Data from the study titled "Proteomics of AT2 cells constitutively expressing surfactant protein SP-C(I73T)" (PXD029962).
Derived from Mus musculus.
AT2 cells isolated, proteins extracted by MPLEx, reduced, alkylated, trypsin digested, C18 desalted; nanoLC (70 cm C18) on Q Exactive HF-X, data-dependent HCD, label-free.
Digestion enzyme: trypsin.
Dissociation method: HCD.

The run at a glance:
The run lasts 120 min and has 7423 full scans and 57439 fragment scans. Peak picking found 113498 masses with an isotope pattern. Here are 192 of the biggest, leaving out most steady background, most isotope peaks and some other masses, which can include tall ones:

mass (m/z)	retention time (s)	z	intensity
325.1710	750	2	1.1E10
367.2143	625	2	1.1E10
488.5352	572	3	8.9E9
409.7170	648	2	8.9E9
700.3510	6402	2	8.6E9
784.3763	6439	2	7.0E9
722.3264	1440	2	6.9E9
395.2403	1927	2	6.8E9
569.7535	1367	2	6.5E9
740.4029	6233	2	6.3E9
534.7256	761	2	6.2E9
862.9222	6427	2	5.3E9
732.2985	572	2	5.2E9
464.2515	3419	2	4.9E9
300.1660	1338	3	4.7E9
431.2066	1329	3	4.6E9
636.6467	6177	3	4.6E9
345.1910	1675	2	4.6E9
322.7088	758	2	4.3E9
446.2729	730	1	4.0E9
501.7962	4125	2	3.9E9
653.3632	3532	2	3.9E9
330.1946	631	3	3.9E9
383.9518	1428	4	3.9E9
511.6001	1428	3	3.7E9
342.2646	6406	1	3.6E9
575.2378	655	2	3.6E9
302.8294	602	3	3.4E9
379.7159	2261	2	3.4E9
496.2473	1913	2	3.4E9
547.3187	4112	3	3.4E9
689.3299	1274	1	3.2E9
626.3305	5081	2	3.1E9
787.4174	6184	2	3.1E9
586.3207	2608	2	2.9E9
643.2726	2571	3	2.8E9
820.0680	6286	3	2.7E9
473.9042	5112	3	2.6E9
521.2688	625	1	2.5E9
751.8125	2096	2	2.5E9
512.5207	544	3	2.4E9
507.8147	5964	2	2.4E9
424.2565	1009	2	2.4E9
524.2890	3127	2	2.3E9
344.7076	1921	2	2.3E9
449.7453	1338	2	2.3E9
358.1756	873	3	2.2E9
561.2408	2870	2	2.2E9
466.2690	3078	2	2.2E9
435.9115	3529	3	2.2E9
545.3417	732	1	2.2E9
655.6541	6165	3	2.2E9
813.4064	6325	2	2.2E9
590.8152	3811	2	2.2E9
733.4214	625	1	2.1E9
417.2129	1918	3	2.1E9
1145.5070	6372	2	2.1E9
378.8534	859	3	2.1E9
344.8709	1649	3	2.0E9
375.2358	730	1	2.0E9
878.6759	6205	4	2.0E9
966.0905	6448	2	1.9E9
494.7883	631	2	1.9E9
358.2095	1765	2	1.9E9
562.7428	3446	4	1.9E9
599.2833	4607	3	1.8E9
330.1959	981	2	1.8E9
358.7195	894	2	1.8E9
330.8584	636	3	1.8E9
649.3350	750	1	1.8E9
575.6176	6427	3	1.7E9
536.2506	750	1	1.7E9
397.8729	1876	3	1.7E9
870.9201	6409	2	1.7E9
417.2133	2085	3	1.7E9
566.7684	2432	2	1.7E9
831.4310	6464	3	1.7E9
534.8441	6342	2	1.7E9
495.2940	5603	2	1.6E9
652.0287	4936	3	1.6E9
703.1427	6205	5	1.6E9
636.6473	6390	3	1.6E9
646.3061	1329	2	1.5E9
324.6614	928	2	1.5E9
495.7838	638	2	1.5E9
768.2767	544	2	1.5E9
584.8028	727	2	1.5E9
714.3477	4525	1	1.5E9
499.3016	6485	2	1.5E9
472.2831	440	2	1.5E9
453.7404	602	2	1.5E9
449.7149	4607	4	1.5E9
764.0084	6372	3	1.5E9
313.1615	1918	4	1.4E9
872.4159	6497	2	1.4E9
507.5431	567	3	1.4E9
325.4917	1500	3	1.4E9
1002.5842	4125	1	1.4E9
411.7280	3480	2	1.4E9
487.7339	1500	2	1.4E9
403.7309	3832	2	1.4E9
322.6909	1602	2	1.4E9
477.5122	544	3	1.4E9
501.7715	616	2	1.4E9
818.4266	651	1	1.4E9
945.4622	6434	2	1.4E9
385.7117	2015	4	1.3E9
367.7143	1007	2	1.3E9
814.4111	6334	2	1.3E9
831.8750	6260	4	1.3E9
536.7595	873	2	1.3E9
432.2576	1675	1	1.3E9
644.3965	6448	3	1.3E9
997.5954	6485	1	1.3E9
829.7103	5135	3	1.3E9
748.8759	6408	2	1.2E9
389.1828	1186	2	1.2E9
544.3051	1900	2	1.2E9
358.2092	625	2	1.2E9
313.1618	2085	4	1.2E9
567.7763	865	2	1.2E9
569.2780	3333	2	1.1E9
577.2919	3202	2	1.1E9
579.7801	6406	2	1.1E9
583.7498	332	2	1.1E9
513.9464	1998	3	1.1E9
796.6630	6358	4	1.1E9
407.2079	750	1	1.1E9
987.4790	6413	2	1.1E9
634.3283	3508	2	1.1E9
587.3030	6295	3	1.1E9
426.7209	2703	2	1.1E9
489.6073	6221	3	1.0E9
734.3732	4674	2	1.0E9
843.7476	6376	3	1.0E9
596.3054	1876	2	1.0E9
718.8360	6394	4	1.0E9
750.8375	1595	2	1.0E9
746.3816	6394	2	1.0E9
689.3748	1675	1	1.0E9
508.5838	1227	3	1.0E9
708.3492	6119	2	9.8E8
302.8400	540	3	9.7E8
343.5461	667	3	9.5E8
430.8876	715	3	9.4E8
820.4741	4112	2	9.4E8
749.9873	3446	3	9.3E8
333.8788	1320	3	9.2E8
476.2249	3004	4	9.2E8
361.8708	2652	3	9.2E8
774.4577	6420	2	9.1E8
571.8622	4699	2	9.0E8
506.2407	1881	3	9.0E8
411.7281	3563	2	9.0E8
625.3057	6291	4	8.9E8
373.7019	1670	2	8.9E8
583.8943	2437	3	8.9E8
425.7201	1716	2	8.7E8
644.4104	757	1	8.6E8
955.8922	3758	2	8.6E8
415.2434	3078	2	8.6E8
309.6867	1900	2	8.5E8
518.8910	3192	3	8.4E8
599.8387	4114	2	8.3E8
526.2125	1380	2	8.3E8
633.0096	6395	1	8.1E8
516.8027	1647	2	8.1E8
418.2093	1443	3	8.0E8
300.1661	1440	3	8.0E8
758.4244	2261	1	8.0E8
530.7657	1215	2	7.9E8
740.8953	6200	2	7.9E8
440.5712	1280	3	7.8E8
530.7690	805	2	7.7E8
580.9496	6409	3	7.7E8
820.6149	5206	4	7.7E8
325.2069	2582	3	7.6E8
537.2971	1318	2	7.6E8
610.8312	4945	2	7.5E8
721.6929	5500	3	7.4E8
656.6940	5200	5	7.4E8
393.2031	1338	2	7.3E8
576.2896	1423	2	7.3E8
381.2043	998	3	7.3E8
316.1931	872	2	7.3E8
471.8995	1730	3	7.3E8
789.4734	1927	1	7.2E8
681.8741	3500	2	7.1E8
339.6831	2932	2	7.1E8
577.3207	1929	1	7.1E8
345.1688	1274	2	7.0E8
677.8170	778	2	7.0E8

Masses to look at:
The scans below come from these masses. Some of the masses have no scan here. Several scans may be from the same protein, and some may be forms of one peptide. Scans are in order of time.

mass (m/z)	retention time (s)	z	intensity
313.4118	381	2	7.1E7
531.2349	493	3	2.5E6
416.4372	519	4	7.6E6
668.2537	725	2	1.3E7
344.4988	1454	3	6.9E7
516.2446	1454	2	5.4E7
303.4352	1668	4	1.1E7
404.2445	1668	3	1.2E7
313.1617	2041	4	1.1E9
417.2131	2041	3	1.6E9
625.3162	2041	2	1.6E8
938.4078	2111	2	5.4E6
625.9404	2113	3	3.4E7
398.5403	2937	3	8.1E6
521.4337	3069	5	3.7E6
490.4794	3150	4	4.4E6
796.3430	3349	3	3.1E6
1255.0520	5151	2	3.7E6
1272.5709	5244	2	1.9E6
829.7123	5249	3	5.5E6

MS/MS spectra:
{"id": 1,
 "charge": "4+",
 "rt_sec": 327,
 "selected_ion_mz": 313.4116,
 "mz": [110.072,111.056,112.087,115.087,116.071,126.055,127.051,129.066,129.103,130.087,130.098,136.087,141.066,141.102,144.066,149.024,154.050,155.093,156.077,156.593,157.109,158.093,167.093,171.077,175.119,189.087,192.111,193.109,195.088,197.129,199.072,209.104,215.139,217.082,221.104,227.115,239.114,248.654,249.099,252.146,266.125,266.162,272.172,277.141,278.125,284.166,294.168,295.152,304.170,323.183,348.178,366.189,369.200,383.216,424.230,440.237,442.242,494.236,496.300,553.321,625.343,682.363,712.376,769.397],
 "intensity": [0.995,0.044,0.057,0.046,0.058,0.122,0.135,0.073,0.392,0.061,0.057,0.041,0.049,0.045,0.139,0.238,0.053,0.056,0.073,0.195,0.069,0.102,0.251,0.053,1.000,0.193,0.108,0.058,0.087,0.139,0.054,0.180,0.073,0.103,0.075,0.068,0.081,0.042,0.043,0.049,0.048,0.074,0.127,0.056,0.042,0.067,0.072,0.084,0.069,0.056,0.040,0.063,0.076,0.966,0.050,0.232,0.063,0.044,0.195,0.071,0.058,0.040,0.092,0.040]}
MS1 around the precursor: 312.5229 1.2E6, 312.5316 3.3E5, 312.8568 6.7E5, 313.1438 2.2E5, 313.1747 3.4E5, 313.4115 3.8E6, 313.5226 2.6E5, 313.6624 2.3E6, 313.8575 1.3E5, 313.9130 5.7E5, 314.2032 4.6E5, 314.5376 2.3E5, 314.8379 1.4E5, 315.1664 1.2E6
Matches:
* DTHK(+57.02)SEIAHR, probability 35%
* DTH(+57.02)KSEIAHR, probability 25%
* (+57.02)-DTHKSEIAHR, probability 5%
* another sequence or form, probability 35%
Localization is not certain.
Annotated peaks for the first candidate:
Imm-H 110.072
Imm-R-NH3 112.087
y2++ 156.593
y1-H2O 157.109
y1-NH3 158.093
y1 175.119
a2 189.087
y3++ 192.111
b2-H2O 199.072
internal AH 209.104
b2 217.082
internal TH-H2O 221.104
internal TH 239.114
y4++ 248.654
y2-H2O 294.168
y2-NH3 295.152
y5-H2O++ 304.170
internal HK(+57.02) 323.183
y6-NH3++ 348.178
y3-NH3 366.189
y3 383.216
internal THK(+57.02) 424.230
y4 496.300
y5 625.343
y6 712.376

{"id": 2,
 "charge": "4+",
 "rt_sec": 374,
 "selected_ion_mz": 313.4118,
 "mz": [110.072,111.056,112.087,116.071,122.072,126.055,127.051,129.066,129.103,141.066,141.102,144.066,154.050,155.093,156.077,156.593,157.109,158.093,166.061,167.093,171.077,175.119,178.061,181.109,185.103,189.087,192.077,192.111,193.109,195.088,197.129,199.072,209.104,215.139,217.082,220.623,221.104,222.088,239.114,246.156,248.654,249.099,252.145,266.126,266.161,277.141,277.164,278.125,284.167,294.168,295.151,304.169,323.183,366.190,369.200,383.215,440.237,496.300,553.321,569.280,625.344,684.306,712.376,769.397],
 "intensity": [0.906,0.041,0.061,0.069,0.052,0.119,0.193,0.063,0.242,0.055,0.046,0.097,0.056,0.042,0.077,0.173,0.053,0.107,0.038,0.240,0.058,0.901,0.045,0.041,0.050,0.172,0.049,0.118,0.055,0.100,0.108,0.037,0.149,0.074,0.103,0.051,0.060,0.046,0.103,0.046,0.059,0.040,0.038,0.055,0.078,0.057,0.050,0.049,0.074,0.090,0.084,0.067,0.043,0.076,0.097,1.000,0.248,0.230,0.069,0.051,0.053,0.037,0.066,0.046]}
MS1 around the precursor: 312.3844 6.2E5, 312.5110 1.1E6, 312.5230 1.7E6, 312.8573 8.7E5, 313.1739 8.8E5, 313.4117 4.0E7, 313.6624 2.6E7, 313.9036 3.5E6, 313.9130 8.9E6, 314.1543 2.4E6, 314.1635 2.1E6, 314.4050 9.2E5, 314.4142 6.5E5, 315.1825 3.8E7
Matches:
* DTHK(+57.02)SEIAHR, probability 35%
* DTH(+57.02)KSEIAHR, probability 25%
* (+57.02)-DTHKSEIAHR, probability 10%
* another sequence or form, probability 30%
Localization is not certain.
Annotated peaks for the first candidate:
Imm-H 110.072
Imm-R-NH3 112.087
y2++ 156.593
y1-H2O 157.109
y1-NH3 158.093
y1 175.119
internal AH-CO 181.109
a2 189.087
y3++ 192.111
b2-H2O 199.072
internal AH 209.104
b2 217.082
internal TH-H2O 221.104
internal TH 239.114
y4++ 248.654
y2-H2O 294.168
y2-NH3 295.151
y5-H2O++ 304.169
internal HK(+57.02) 323.183
y3-NH3 366.190
y3 383.215
y4 496.300
y5 625.344
y6 712.376

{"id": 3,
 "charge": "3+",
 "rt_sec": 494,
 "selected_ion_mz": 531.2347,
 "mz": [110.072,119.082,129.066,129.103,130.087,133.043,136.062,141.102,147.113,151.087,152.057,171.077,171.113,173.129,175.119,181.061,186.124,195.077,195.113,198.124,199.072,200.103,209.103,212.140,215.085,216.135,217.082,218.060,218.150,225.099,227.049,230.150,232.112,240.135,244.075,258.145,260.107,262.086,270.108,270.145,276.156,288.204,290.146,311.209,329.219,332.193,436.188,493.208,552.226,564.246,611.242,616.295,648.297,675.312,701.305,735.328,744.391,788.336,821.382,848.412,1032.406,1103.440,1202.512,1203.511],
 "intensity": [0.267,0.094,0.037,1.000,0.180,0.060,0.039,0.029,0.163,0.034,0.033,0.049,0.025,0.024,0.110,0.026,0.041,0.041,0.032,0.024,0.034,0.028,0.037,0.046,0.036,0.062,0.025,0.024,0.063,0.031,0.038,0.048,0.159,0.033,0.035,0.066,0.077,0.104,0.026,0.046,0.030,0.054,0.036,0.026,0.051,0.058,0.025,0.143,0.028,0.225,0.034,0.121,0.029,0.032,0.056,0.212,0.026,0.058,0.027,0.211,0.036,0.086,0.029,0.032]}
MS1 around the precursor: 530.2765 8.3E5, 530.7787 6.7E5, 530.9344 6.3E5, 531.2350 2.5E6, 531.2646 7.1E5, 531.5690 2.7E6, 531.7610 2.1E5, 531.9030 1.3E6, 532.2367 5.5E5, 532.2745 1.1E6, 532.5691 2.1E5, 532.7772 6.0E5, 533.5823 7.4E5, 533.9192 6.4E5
Matches:
* KTC(+57.02)VADESHAGC(+57.02)EK, probability 99%
Annotated peaks:
Imm-H 110.072
y1-H2O 129.103
y1-NH3 130.087
Imm-C(cam) 133.043
y1 147.113
b2-H2O 212.140
b2 230.150
y2-H2O 258.145
y2 276.156
y3 436.188
y4 493.208
y10++ 552.226
y5 564.246
b6 675.312
y6 701.305
y7 788.336
y9 1032.406
y10 1103.440
y11 1202.512
y11 M+1 1203.511

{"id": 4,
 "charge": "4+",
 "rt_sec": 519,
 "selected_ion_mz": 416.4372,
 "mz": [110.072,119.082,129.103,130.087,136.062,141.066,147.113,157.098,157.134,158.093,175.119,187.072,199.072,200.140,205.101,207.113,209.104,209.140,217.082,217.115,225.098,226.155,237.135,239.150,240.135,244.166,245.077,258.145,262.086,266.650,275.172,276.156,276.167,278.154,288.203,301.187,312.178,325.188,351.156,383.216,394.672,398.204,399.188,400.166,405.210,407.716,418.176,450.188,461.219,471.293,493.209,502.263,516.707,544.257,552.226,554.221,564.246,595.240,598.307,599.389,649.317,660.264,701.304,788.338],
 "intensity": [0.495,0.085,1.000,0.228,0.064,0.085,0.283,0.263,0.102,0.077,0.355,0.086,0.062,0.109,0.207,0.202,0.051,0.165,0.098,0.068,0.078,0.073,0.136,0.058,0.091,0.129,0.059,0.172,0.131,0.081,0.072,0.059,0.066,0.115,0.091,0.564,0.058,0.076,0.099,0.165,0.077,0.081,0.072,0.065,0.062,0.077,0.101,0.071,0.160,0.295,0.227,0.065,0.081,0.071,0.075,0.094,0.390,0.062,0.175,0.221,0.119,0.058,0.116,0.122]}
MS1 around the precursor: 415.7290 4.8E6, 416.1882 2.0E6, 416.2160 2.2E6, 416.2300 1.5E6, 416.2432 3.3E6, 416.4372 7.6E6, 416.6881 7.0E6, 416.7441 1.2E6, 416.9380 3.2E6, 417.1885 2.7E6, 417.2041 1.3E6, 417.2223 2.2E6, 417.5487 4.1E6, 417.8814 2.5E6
Against scan 3, the neutral mass is about 71.04 Da heavier. Recurring here: that scan's y1, y2, y4, y5, y6, y7 and y10++. Moved by the same mass: that scan's b2 to 301.187 (b3 here).
Matches:
* AKTC(+57.02)VADESHAGC(+57.02)EK, probability 99%
Annotated peaks:
Imm-H 110.072
y1-H2O 129.103
y1-NH3 130.087
y1 147.113
b2 200.140
y2-H2O 258.145
y2 276.156
b3 301.187
y6++ 351.156
y7++ 394.672
y3-H2O 418.176
y8-H2O++ 450.188
b4 461.219
y4 493.209
y9++ 516.707
y10++ 552.226
y5 564.246
y6 701.304
y7 788.338

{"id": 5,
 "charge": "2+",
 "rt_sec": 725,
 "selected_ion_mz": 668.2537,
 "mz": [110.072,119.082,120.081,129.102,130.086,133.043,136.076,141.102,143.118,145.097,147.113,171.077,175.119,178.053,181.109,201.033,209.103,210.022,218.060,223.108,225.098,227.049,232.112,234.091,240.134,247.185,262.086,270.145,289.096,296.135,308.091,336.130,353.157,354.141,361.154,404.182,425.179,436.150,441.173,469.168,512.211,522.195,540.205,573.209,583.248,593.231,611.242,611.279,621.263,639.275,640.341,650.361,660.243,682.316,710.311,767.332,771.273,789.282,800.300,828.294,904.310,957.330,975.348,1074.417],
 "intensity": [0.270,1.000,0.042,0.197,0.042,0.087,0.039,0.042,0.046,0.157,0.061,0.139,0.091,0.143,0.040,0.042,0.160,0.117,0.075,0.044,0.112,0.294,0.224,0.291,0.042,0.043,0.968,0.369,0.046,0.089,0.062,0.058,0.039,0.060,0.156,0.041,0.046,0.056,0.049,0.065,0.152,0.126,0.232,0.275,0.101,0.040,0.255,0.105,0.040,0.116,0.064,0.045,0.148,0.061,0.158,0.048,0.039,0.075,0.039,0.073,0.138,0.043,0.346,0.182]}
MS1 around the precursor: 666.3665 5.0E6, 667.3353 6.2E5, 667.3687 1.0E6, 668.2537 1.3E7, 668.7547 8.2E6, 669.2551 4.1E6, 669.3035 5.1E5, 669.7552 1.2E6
Matches:
* TC(+57.02)VADESHAGC(+57.02)E, probability 99%
Annotated peaks:
Imm-H 110.072
Imm-C(cam) 133.043
a2 234.091
b2 262.086
internal AGC(+57.02) 289.096
internal SHA 296.135
y2 308.091
internal ESH-H2O 336.130
internal SHAG 353.157
internal ESH 354.141
b3 361.154
internal ESHA 425.179
y4 436.150
internal DESH 469.168
y5 573.209
y6 660.243
y7-H2O 771.273
y7 789.282
y8 904.310
y9-H2O 957.330
y9 975.348
y10 1074.417

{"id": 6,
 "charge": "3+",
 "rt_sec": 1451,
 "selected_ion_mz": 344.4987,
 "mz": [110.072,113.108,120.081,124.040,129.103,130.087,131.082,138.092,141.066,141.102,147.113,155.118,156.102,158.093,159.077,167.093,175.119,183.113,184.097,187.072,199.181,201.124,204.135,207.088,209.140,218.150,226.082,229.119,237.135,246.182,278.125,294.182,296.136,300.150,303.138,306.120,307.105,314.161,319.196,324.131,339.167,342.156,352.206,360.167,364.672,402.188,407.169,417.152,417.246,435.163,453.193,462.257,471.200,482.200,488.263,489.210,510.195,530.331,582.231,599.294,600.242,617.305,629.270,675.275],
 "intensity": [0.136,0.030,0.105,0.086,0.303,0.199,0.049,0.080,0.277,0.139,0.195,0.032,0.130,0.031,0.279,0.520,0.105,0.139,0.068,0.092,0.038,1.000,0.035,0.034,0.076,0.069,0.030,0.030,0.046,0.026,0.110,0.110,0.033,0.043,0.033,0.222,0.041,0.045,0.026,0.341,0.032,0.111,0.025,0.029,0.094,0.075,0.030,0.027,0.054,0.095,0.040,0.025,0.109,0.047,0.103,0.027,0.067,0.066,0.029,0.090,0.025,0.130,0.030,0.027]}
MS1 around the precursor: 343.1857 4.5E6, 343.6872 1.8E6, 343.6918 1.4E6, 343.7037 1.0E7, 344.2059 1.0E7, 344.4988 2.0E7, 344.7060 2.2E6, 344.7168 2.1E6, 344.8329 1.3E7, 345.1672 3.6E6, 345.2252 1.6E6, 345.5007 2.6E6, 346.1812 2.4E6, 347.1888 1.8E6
Matches:
* DLGEEH(+57.02)FK, probability 90%
Annotated peaks:
Imm-H 110.072
Imm-F 120.081
y1-H2O 129.103
y1-NH3 130.087
y1 147.113
a2 201.124
b2 229.119
y2 294.182
y4-H2O++ 300.150
y5-H2O++ 364.672
y6++ 402.188
internal EH(+57.02)F 471.200
y3 488.263
internal GEEH(+57.02) 510.195
y4-H2O 599.294
internal EEH(+57.02)F 600.242
y4 617.305

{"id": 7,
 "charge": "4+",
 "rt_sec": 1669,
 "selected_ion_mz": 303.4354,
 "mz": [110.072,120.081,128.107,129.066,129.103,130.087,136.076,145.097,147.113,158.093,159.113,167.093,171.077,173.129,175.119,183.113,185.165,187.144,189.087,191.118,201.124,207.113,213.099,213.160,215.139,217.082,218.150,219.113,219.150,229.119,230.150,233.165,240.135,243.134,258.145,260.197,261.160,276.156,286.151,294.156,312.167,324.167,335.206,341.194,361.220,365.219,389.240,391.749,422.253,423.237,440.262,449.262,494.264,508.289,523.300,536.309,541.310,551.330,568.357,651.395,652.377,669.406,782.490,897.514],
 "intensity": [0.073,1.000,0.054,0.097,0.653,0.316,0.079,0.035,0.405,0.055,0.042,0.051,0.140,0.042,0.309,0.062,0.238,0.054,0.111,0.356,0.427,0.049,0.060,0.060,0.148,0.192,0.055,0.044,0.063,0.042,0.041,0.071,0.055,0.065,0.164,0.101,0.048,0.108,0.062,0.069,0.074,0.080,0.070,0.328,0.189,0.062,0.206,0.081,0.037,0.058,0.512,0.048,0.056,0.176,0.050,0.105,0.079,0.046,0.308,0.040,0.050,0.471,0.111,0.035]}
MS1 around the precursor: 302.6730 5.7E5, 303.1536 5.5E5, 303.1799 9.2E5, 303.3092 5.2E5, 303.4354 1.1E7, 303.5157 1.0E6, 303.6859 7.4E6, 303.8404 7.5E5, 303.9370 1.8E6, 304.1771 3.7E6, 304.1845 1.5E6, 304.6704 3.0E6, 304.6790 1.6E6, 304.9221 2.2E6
Matches:
* LVTDLTKVH(+57.02)K, probability 90%
Annotated peaks:
Imm-H 110.072
y1-H2O 129.103
y1-NH3 130.087
y1 147.113
a2 185.165
b2 213.160
y2-NH3 324.167
y5++ 335.206
y2 341.194
y6++ 391.749
y3-H2O 422.253
y3-NH3 423.237
y3 440.262
y7++ 449.262
internal TKVH(+57.02) 523.300
y4-NH3 551.330
y4 568.357
y5-H2O 651.395
y5-NH3 652.377
y5 669.406
y6 782.490
y7 897.514

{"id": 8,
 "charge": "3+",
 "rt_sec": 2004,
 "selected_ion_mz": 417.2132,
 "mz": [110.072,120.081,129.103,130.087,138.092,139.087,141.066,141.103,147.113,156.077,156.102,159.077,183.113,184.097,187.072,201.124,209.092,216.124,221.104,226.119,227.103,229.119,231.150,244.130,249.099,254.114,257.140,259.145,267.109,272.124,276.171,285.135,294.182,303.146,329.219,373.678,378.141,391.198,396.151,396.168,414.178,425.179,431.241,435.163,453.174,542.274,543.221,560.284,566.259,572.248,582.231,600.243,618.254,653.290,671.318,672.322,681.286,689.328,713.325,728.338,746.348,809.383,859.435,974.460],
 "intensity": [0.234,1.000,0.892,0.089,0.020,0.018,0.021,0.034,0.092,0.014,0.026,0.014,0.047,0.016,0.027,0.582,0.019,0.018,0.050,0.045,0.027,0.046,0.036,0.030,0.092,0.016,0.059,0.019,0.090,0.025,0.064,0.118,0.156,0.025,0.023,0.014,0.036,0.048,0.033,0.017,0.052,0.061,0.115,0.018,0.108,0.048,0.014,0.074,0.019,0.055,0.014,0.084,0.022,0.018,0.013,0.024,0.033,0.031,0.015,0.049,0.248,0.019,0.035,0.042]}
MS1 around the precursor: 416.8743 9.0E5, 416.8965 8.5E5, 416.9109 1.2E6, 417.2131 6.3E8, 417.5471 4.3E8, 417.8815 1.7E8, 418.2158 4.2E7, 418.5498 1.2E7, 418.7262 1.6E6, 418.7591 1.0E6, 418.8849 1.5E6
Matches:
* FKDLGEEHFK, probability 99%
Annotated peaks:
Imm-H 110.072
Imm-F 120.081
y1-H2O 129.103
y1-NH3 130.087
y1 147.113
internal GE-CO 159.077
internal GE 187.072
internal DL-CO 201.124
y3++ 216.124
internal DL 229.119
b4-NH3++ 244.130
internal EH-H2O 249.099
internal HF-CO 257.140
b2-NH3 259.145
internal EH 267.109
b2 276.171
internal HF 285.135
y2 294.182
y6++ 373.678
internal EEH-H2O 378.141
b3 391.198
internal EEH 396.151
internal EHF-H2O 396.168
internal EHF 414.178
y3 431.241
internal GEEH 453.174
y4-H2O 542.274
internal EEHF 543.221
y4 560.284
y5-H2O 671.318
y5 689.328
y6-H2O 728.338
y6 746.348
y7 859.435
y8 974.460

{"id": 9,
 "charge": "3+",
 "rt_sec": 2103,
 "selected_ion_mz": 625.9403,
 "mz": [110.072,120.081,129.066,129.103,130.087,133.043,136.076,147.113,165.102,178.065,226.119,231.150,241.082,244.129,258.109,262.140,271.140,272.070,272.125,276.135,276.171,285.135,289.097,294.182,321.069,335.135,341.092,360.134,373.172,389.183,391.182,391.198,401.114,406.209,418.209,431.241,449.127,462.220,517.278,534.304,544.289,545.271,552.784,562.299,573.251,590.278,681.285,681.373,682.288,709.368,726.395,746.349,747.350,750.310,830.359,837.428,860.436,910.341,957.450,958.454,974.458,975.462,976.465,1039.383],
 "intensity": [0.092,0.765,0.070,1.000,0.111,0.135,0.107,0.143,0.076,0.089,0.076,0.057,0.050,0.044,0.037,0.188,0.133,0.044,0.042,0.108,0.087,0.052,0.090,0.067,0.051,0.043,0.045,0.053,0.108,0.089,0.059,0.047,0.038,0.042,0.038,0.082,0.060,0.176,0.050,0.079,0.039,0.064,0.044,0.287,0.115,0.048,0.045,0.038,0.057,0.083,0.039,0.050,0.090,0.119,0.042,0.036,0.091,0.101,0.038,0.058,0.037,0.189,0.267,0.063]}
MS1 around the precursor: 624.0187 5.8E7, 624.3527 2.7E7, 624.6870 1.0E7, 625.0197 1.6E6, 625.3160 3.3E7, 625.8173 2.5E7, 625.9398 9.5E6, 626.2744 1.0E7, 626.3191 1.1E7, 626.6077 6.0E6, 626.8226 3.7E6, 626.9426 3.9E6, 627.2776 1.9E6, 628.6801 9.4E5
Matches:
* KYNGVFQEC(+57.02)C(+57.02)QAEDK, probability 99%
Annotated peaks:
Imm-F 120.081
y1-H2O 129.103
y1-NH3 130.087
Imm-C(cam) 133.043
Imm-Y 136.076
y1 147.113
y2-H2O 244.129
internal QE 258.109
y2 262.140
internal NGV 271.140
internal FQ 276.135
internal C(+57.02)Q 289.097
internal C(+57.02)C(+57.02) 321.069
internal YNG 335.135
internal C(+57.02)QA 360.134
y3-H2O 373.172
b3-NH3 389.183
y3 391.182
b3 406.209
internal NGVF 418.209
internal C(+57.02)C(+57.02)Q 449.127
y4 462.220
a5 534.304
b5-H2O 544.289
b5-NH3 545.271
b5 562.299
y5-NH3 573.251
y5 590.278
a6 681.373
b6 709.368
y6 750.310
b7 837.428
y7 910.341
y8 1039.383

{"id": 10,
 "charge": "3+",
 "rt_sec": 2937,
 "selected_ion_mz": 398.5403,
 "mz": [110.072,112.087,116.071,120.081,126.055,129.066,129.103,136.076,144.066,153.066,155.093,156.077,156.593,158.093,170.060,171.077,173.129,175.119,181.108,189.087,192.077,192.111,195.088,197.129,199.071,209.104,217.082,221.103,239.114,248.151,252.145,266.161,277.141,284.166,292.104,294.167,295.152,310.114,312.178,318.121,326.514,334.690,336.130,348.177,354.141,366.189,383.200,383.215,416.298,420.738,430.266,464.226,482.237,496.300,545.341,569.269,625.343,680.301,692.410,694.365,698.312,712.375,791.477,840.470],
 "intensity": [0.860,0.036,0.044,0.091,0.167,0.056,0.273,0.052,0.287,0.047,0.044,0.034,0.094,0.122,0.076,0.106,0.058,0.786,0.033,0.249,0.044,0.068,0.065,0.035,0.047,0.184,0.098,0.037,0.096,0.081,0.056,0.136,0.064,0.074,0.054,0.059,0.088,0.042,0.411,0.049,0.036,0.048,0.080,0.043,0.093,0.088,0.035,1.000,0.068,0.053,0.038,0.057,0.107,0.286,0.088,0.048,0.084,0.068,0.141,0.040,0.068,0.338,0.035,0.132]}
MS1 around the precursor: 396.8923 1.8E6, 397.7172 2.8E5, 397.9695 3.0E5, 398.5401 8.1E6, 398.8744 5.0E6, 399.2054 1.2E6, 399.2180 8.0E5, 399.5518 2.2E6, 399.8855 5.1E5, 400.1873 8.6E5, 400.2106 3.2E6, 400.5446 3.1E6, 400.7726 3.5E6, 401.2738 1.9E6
Matches:
* DTHKSEIAHR, probability 99%
Annotated peaks:
Imm-H 110.072
Imm-R-NH3 112.087
y2++ 156.593
y1-NH3 158.093
y1 175.119
internal AH-CO 181.108
a2 189.087
y3++ 192.111
b2-H2O 199.071
internal AH 209.104
b2 217.082
internal TH-H2O 221.103
internal TH 239.114
internal HK 266.161
y2-H2O 294.167
y2-NH3 295.152
y2 312.178
y8+++ 326.514
b3-H2O 336.130
y6-NH3++ 348.177
b3 354.141
y3-NH3 366.189
y3 383.215
y7++ 420.738
b4-H2O 464.226
b4 482.237
y4 496.300
b5 569.269
y5 625.343
b6-H2O 680.301
y6-H2O 694.365
b6 698.312
y6 712.375
y7 840.470
Probably mixed in: ESSTVFELKR (3+), giving y3 416.298, y4 545.341, y5 692.410, y6 791.477

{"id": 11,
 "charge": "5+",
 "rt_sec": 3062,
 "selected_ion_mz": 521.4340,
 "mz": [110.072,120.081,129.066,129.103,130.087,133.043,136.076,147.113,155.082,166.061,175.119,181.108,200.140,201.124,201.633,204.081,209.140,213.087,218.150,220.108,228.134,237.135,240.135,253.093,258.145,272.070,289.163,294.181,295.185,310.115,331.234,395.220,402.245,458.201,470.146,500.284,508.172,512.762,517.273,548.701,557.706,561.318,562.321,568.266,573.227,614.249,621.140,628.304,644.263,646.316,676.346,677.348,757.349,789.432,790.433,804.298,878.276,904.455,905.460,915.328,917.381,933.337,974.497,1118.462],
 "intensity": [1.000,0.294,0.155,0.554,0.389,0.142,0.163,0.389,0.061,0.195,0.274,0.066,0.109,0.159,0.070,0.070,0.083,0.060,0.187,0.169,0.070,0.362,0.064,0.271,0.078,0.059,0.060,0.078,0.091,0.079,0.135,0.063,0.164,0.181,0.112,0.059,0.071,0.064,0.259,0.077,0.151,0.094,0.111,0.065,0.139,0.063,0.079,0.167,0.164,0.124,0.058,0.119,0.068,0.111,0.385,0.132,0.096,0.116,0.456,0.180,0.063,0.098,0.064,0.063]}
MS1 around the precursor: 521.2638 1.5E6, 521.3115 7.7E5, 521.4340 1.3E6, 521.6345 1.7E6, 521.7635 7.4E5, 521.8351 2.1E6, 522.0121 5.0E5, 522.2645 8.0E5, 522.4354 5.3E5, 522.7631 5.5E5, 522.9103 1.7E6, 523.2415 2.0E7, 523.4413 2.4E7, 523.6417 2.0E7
Matches:
* VHKEC(+47.98)C(+57.02)HGDLLEC(+57.02)ADDRADLAK, probability 35%
* another sequence or form, probability 65%
Annotated peaks:
Imm-H 110.072
y1-H2O 129.103
y1-NH3 130.087
Imm-C(cam) 133.043
y1 147.113
y2-H2O 200.140
y2-NH3 201.124
a2 209.140
y2 218.150
b2 237.135
internal HGD 310.115
y3 331.234
internal ADDR 458.201
internal C(+57.02)HGD 470.146
b9-H2O++ 548.701
b9++ 557.706
b10++ 614.249
y9 974.497

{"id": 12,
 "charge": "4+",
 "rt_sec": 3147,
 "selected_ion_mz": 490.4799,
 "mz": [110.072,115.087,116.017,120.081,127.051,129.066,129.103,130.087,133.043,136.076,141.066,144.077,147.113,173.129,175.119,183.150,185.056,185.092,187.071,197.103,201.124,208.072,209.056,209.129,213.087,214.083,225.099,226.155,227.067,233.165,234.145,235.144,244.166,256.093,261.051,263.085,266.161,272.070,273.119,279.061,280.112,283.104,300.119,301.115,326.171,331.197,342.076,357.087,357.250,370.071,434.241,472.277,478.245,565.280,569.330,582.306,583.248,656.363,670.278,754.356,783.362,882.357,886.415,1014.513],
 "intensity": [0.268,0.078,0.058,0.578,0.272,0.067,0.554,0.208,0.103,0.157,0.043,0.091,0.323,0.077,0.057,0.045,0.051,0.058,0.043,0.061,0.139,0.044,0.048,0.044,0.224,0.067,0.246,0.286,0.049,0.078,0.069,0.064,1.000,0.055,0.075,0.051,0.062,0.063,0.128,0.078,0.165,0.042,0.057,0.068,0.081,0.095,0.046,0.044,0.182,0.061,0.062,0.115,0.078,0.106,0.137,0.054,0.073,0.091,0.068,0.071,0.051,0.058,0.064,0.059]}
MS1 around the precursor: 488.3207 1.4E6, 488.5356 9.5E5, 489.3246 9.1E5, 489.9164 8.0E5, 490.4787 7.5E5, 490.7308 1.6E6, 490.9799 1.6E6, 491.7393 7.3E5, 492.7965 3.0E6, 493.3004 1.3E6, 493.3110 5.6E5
Matches:
* (+57.02)-NEC(+57.02)FLSHKDDSPDLPK, probability 65%
* another sequence or form, probability 35%
Annotated peaks:
Imm-H 110.072
Imm-F 120.081
y1-H2O 129.103
y1-NH3 130.087
Imm-C(cam) 133.043
a1 144.077
y1 147.113
internal LS-CO 173.129
internal SP 185.092
internal SH-CO 197.103
internal LS 201.124
internal PD 213.087
internal SH 225.099
y2-H2O 226.155
y2 244.166
internal HK 266.161
a2 273.119
b2-H2O 283.104
internal DSP 300.119
b2 301.115
internal PDL 326.171
y3 357.250
y4 472.277
y5 569.330
y6 656.363
y7-NH3 754.356
y8 886.415
y9 1014.513

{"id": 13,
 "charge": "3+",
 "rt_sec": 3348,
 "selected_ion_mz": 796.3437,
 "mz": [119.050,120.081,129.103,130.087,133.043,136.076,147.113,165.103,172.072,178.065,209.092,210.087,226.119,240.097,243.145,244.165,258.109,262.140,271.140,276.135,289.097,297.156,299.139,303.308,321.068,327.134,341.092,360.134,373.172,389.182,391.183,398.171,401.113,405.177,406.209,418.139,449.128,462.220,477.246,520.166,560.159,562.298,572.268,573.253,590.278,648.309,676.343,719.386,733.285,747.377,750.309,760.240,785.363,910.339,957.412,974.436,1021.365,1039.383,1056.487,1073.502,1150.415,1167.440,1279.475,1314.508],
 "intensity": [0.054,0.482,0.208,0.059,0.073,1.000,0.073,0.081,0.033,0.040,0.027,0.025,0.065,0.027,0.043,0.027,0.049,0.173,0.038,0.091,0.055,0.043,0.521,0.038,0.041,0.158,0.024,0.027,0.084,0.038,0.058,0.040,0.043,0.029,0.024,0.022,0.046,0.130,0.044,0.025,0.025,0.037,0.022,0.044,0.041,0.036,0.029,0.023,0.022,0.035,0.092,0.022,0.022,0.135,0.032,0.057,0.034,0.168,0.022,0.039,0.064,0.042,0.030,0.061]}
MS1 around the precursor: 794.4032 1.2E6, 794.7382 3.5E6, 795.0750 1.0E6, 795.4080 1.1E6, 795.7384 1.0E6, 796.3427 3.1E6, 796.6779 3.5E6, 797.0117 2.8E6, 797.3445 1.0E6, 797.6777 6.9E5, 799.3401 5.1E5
Compared with scan 9, this peptide measures about 511.21 Da heavier. Recurring here: scan 9's y1, y2, y3, y4, y5, y6, y7 and y8. Shifted by that mass: scan 9's b5 to 1073.502 (b9 here).
Matches:
* YYANKYNGVFQEC(+57.02)C(+57.02)QAEDK, probability 99%
Annotated peaks:
Imm-F 120.081
y1-H2O 129.103
y1-NH3 130.087
Imm-C(cam) 133.043
Imm-Y 136.076
y1 147.113
internal NG 172.072
internal QE-H2O 240.097
internal NK 243.145
internal QE 258.109
y2 262.140
internal NGV 271.140
internal FQ 276.135
internal C(+57.02)Q 289.097
a2 299.139
internal C(+57.02)C(+57.02) 321.068
b2 327.134
internal C(+57.02)QA 360.134
y3-H2O 373.172
y3 391.183
b3 398.171
internal FQE 405.177
internal NKY 406.209
internal QEC(+57.02) 418.139
internal C(+57.02)C(+57.02)Q 449.128
y4 462.220
internal YANK 477.246
internal C(+57.02)C(+57.02)QA 520.166
y5-H2O 572.268
y5-NH3 573.253
y5 590.278
y6-NH3 733.285
y6 750.309
b6-H2O 785.363
y7 910.339
b8-NH3 957.412
b8 974.436
y8-H2O 1021.365
y8 1039.383
b9-NH3 1056.487
b9 1073.502
y9-NH3 1150.415
y9 1167.440
y10 1314.508

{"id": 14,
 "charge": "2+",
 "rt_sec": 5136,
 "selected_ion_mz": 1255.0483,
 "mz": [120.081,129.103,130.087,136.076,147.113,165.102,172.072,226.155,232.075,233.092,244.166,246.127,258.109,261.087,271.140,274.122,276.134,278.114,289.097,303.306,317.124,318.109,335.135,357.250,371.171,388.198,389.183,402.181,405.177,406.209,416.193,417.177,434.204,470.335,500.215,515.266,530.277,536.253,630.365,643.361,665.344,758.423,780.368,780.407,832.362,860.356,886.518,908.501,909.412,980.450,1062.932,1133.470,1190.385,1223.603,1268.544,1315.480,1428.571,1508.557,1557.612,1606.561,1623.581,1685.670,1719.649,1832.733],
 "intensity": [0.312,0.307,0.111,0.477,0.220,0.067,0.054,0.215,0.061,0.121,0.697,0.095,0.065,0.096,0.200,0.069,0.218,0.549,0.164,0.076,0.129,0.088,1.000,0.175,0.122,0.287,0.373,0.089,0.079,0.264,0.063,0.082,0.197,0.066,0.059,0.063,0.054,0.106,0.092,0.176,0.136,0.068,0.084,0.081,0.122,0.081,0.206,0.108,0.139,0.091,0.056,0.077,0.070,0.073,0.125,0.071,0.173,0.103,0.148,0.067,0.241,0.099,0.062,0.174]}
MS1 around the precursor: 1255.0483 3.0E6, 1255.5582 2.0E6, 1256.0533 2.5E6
Matches:
* YNGVFQEC(+57.02)C(+57.02)QAEDKGAC(+57.02)LLPK with a sodium ion in place of a proton (+21.982 Da) (unlocalised), probability 90%
Annotated peaks:
Imm-F 120.081
y1-H2O 129.103
y1-NH3 130.087
Imm-Y 136.076
y1 147.113
internal NG 172.072
y2-H2O 226.155
internal AC(+57.02) 232.075
y2 244.166
internal C(+57.02)L-CO 246.127
internal QE 258.109
b2-NH3 261.087
internal NGV 271.140
internal C(+57.02)L 274.122
internal FQ 276.134
b2 278.114
internal C(+57.02)Q 289.097
b3-H2O 317.124
b3-NH3 318.109
b3 335.135
y3 357.250
internal GAC(+57.02)L 402.181
internal FQE 405.177
a4 406.209
b4-H2O 416.193
b4-NH3 417.177
b4 434.204
y4 470.335
y5 630.365
y7 758.423
y8 886.518
b19++ 1133.470
y11 1223.603
b12 1508.557
b13-NH3 1606.561
b13 1623.581

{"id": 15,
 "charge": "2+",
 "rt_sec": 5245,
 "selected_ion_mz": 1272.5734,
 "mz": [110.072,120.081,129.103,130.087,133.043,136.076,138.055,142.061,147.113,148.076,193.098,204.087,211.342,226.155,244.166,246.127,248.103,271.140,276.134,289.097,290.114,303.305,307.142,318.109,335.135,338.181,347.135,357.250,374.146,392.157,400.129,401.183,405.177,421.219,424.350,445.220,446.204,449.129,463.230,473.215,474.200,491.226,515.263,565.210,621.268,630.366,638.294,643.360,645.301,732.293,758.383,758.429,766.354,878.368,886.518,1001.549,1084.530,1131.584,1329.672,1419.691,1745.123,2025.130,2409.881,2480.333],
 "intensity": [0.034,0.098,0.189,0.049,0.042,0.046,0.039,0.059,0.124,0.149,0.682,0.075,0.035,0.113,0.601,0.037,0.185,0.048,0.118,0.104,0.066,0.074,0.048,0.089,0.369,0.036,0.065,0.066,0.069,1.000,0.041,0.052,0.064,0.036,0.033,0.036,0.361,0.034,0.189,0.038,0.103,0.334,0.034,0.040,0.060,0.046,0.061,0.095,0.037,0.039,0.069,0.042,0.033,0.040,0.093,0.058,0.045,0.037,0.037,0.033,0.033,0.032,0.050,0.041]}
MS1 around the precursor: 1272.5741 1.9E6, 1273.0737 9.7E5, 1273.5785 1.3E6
Matches:
* (+57.02)-YNGVFQEC(+57.02)C(+57.02)QAEDKGAC(+57.02)LLPK, probability 40%
* another sequence or form, probability 60%
Annotated peaks:
Imm-F 120.081
y1-H2O 129.103
y1-NH3 130.087
Imm-C(cam) 133.043
Imm-Y 136.076
y1 147.113
a1 193.098
y2-H2O 226.155
y2 244.166
internal NGV 271.140
internal FQ 276.134
internal C(+57.02)Q 289.097
a2 307.142
b2-NH3 318.109
b2 335.135
y3 357.250
b3-H2O 374.146
b3 392.157
internal FQE 405.177
internal C(+57.02)C(+57.02)Q 449.129
a4 463.230
b4-H2O 473.215
b4-NH3 474.200
b4 491.226
internal FQEC(+57.02) 565.210
b5-NH3 621.268
y5 630.366
b5 638.294
y7 758.429
b6 766.354
b7-NH3 878.368
y8 886.518
y9 1001.549

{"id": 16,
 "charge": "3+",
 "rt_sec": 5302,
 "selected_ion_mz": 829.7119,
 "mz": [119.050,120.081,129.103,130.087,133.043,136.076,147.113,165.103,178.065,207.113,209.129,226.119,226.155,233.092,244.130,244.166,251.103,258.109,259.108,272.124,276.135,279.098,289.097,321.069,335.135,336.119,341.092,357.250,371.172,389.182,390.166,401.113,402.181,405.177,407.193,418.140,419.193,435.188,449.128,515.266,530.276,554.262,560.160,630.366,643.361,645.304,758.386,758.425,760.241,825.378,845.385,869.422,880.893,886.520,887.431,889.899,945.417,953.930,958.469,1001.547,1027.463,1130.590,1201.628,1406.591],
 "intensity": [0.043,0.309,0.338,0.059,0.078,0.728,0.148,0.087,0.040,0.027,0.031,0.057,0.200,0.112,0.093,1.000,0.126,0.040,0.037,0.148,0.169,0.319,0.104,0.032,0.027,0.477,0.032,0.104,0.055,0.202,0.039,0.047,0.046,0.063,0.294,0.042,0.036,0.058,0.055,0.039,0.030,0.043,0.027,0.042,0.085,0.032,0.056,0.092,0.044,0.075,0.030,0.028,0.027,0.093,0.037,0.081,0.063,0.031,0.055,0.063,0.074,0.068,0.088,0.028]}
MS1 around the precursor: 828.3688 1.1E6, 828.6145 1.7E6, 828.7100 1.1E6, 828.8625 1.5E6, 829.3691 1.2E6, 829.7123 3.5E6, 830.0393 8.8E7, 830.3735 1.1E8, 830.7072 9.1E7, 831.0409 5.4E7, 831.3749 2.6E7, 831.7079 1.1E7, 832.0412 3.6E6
Compared with scan 14, this peptide measures about 21.97 Da lighter. The peaks in common include that scan's b3, y1, y2, y3, y5, y7 and y8. Shifted by that mass: scan 14's y11 to 1201.628.
Matches:
* YNGVFQEC(+57.02)C(+57.02)QAEDKGAC(+57.02)LLPK, probability 99%
Annotated peaks:
Imm-F 120.081
y1-H2O 129.103
y1-NH3 130.087
Imm-C(cam) 133.043
Imm-Y 136.076
y1 147.113
y2-H2O 226.155
internal DK 244.130
y2 244.166
internal QE 258.109
internal FQ 276.135
internal C(+57.02)Q 289.097
internal C(+57.02)C(+57.02) 321.069
b3 335.135
y3 357.250
internal GAC(+57.02)L 402.181
internal FQE 405.177
internal QEC(+57.02) 418.140
internal C(+57.02)C(+57.02)Q 449.128
y5 630.366
y7 758.425
y14++ 825.378
y15-H2O++ 880.893
y8 886.520
y15++ 889.899
y16-NH3++ 945.417
y16++ 953.930
y9 1001.547
y17++ 1027.463
y10 1130.590
y11 1201.628

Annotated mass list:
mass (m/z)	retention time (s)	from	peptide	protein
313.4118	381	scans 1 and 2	DTHK(+57.02)SEIAHR (only a guess)	ALB of Bos taurus, a contaminant, if the peptide is right
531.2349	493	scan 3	KTC(+57.02)VADESHAGC(+57.02)EK	ALB of Bos taurus, a contaminant
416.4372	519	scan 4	AKTC(+57.02)VADESHAGC(+57.02)EK	ALB of Bos taurus, a contaminant
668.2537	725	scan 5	TC(+57.02)VADESHAGC(+57.02)E	ALB of Bos taurus, a contaminant
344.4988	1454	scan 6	DLGEEH(+57.02)FK	ALB of Bos taurus, a contaminant
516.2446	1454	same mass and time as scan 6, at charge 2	DLGEEH(+57.02)FK	ALB of Bos taurus, a contaminant
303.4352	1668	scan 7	LVTDLTKVH(+57.02)K	ALB of Bos taurus, a contaminant
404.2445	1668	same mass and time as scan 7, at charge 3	LVTDLTKVH(+57.02)K	ALB of Bos taurus, a contaminant
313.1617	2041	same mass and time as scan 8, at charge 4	FKDLGEEHFK	ALB of Bos taurus, a contaminant
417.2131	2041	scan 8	FKDLGEEHFK	ALB of Bos taurus, a contaminant
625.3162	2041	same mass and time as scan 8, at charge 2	FKDLGEEHFK	ALB of Bos taurus, a contaminant
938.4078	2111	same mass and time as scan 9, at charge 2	KYNGVFQEC(+57.02)C(+57.02)QAEDK	ALB of Bos taurus, a contaminant
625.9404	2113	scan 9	KYNGVFQEC(+57.02)C(+57.02)QAEDK	ALB of Bos taurus, a contaminant
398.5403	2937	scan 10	DTHKSEIAHR	ALB of Bos taurus, a contaminant
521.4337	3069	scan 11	VHKEC(+47.98)C(+57.02)HGDLLEC(+57.02)ADDRADLAK (only a guess)	ALB of Bos taurus, a contaminant, if the peptide is right
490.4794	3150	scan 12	(+57.02)-NEC(+57.02)FLSHKDDSPDLPK (uncertain)	ALB of Bos taurus, a contaminant, if the peptide is right
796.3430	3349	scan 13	YYANKYNGVFQEC(+57.02)C(+57.02)QAEDK	ALB of Bos taurus, a contaminant
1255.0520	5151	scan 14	YNGVFQEC(+57.02)C(+57.02)QAEDKGAC(+57.02)LLPK with a sodium ion in place of a proton (+21.982 Da); the site is not settled	ALB of Bos taurus, a contaminant
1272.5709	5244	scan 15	(+57.02)-YNGVFQEC(+57.02)C(+57.02)QAEDKGAC(+57.02)LLPK (only a guess)	ALB of Bos taurus, a contaminant, if the peptide is right
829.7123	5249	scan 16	YNGVFQEC(+57.02)C(+57.02)QAEDKGAC(+57.02)LLPK	ALB of Bos taurus, a contaminant

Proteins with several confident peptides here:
- Scans 3, 4, 5, 6, 7, 8, 9, 10, 13, 14 and 16: 10 peptides of Albumin (ALB, P02769, Bos taurus), a common contaminant. These scans cover residues 25-44, 74-88, 179-204 and 257-266 of its 607 residues. Scans 1, 2, 11, 12 and 15 may belong here too.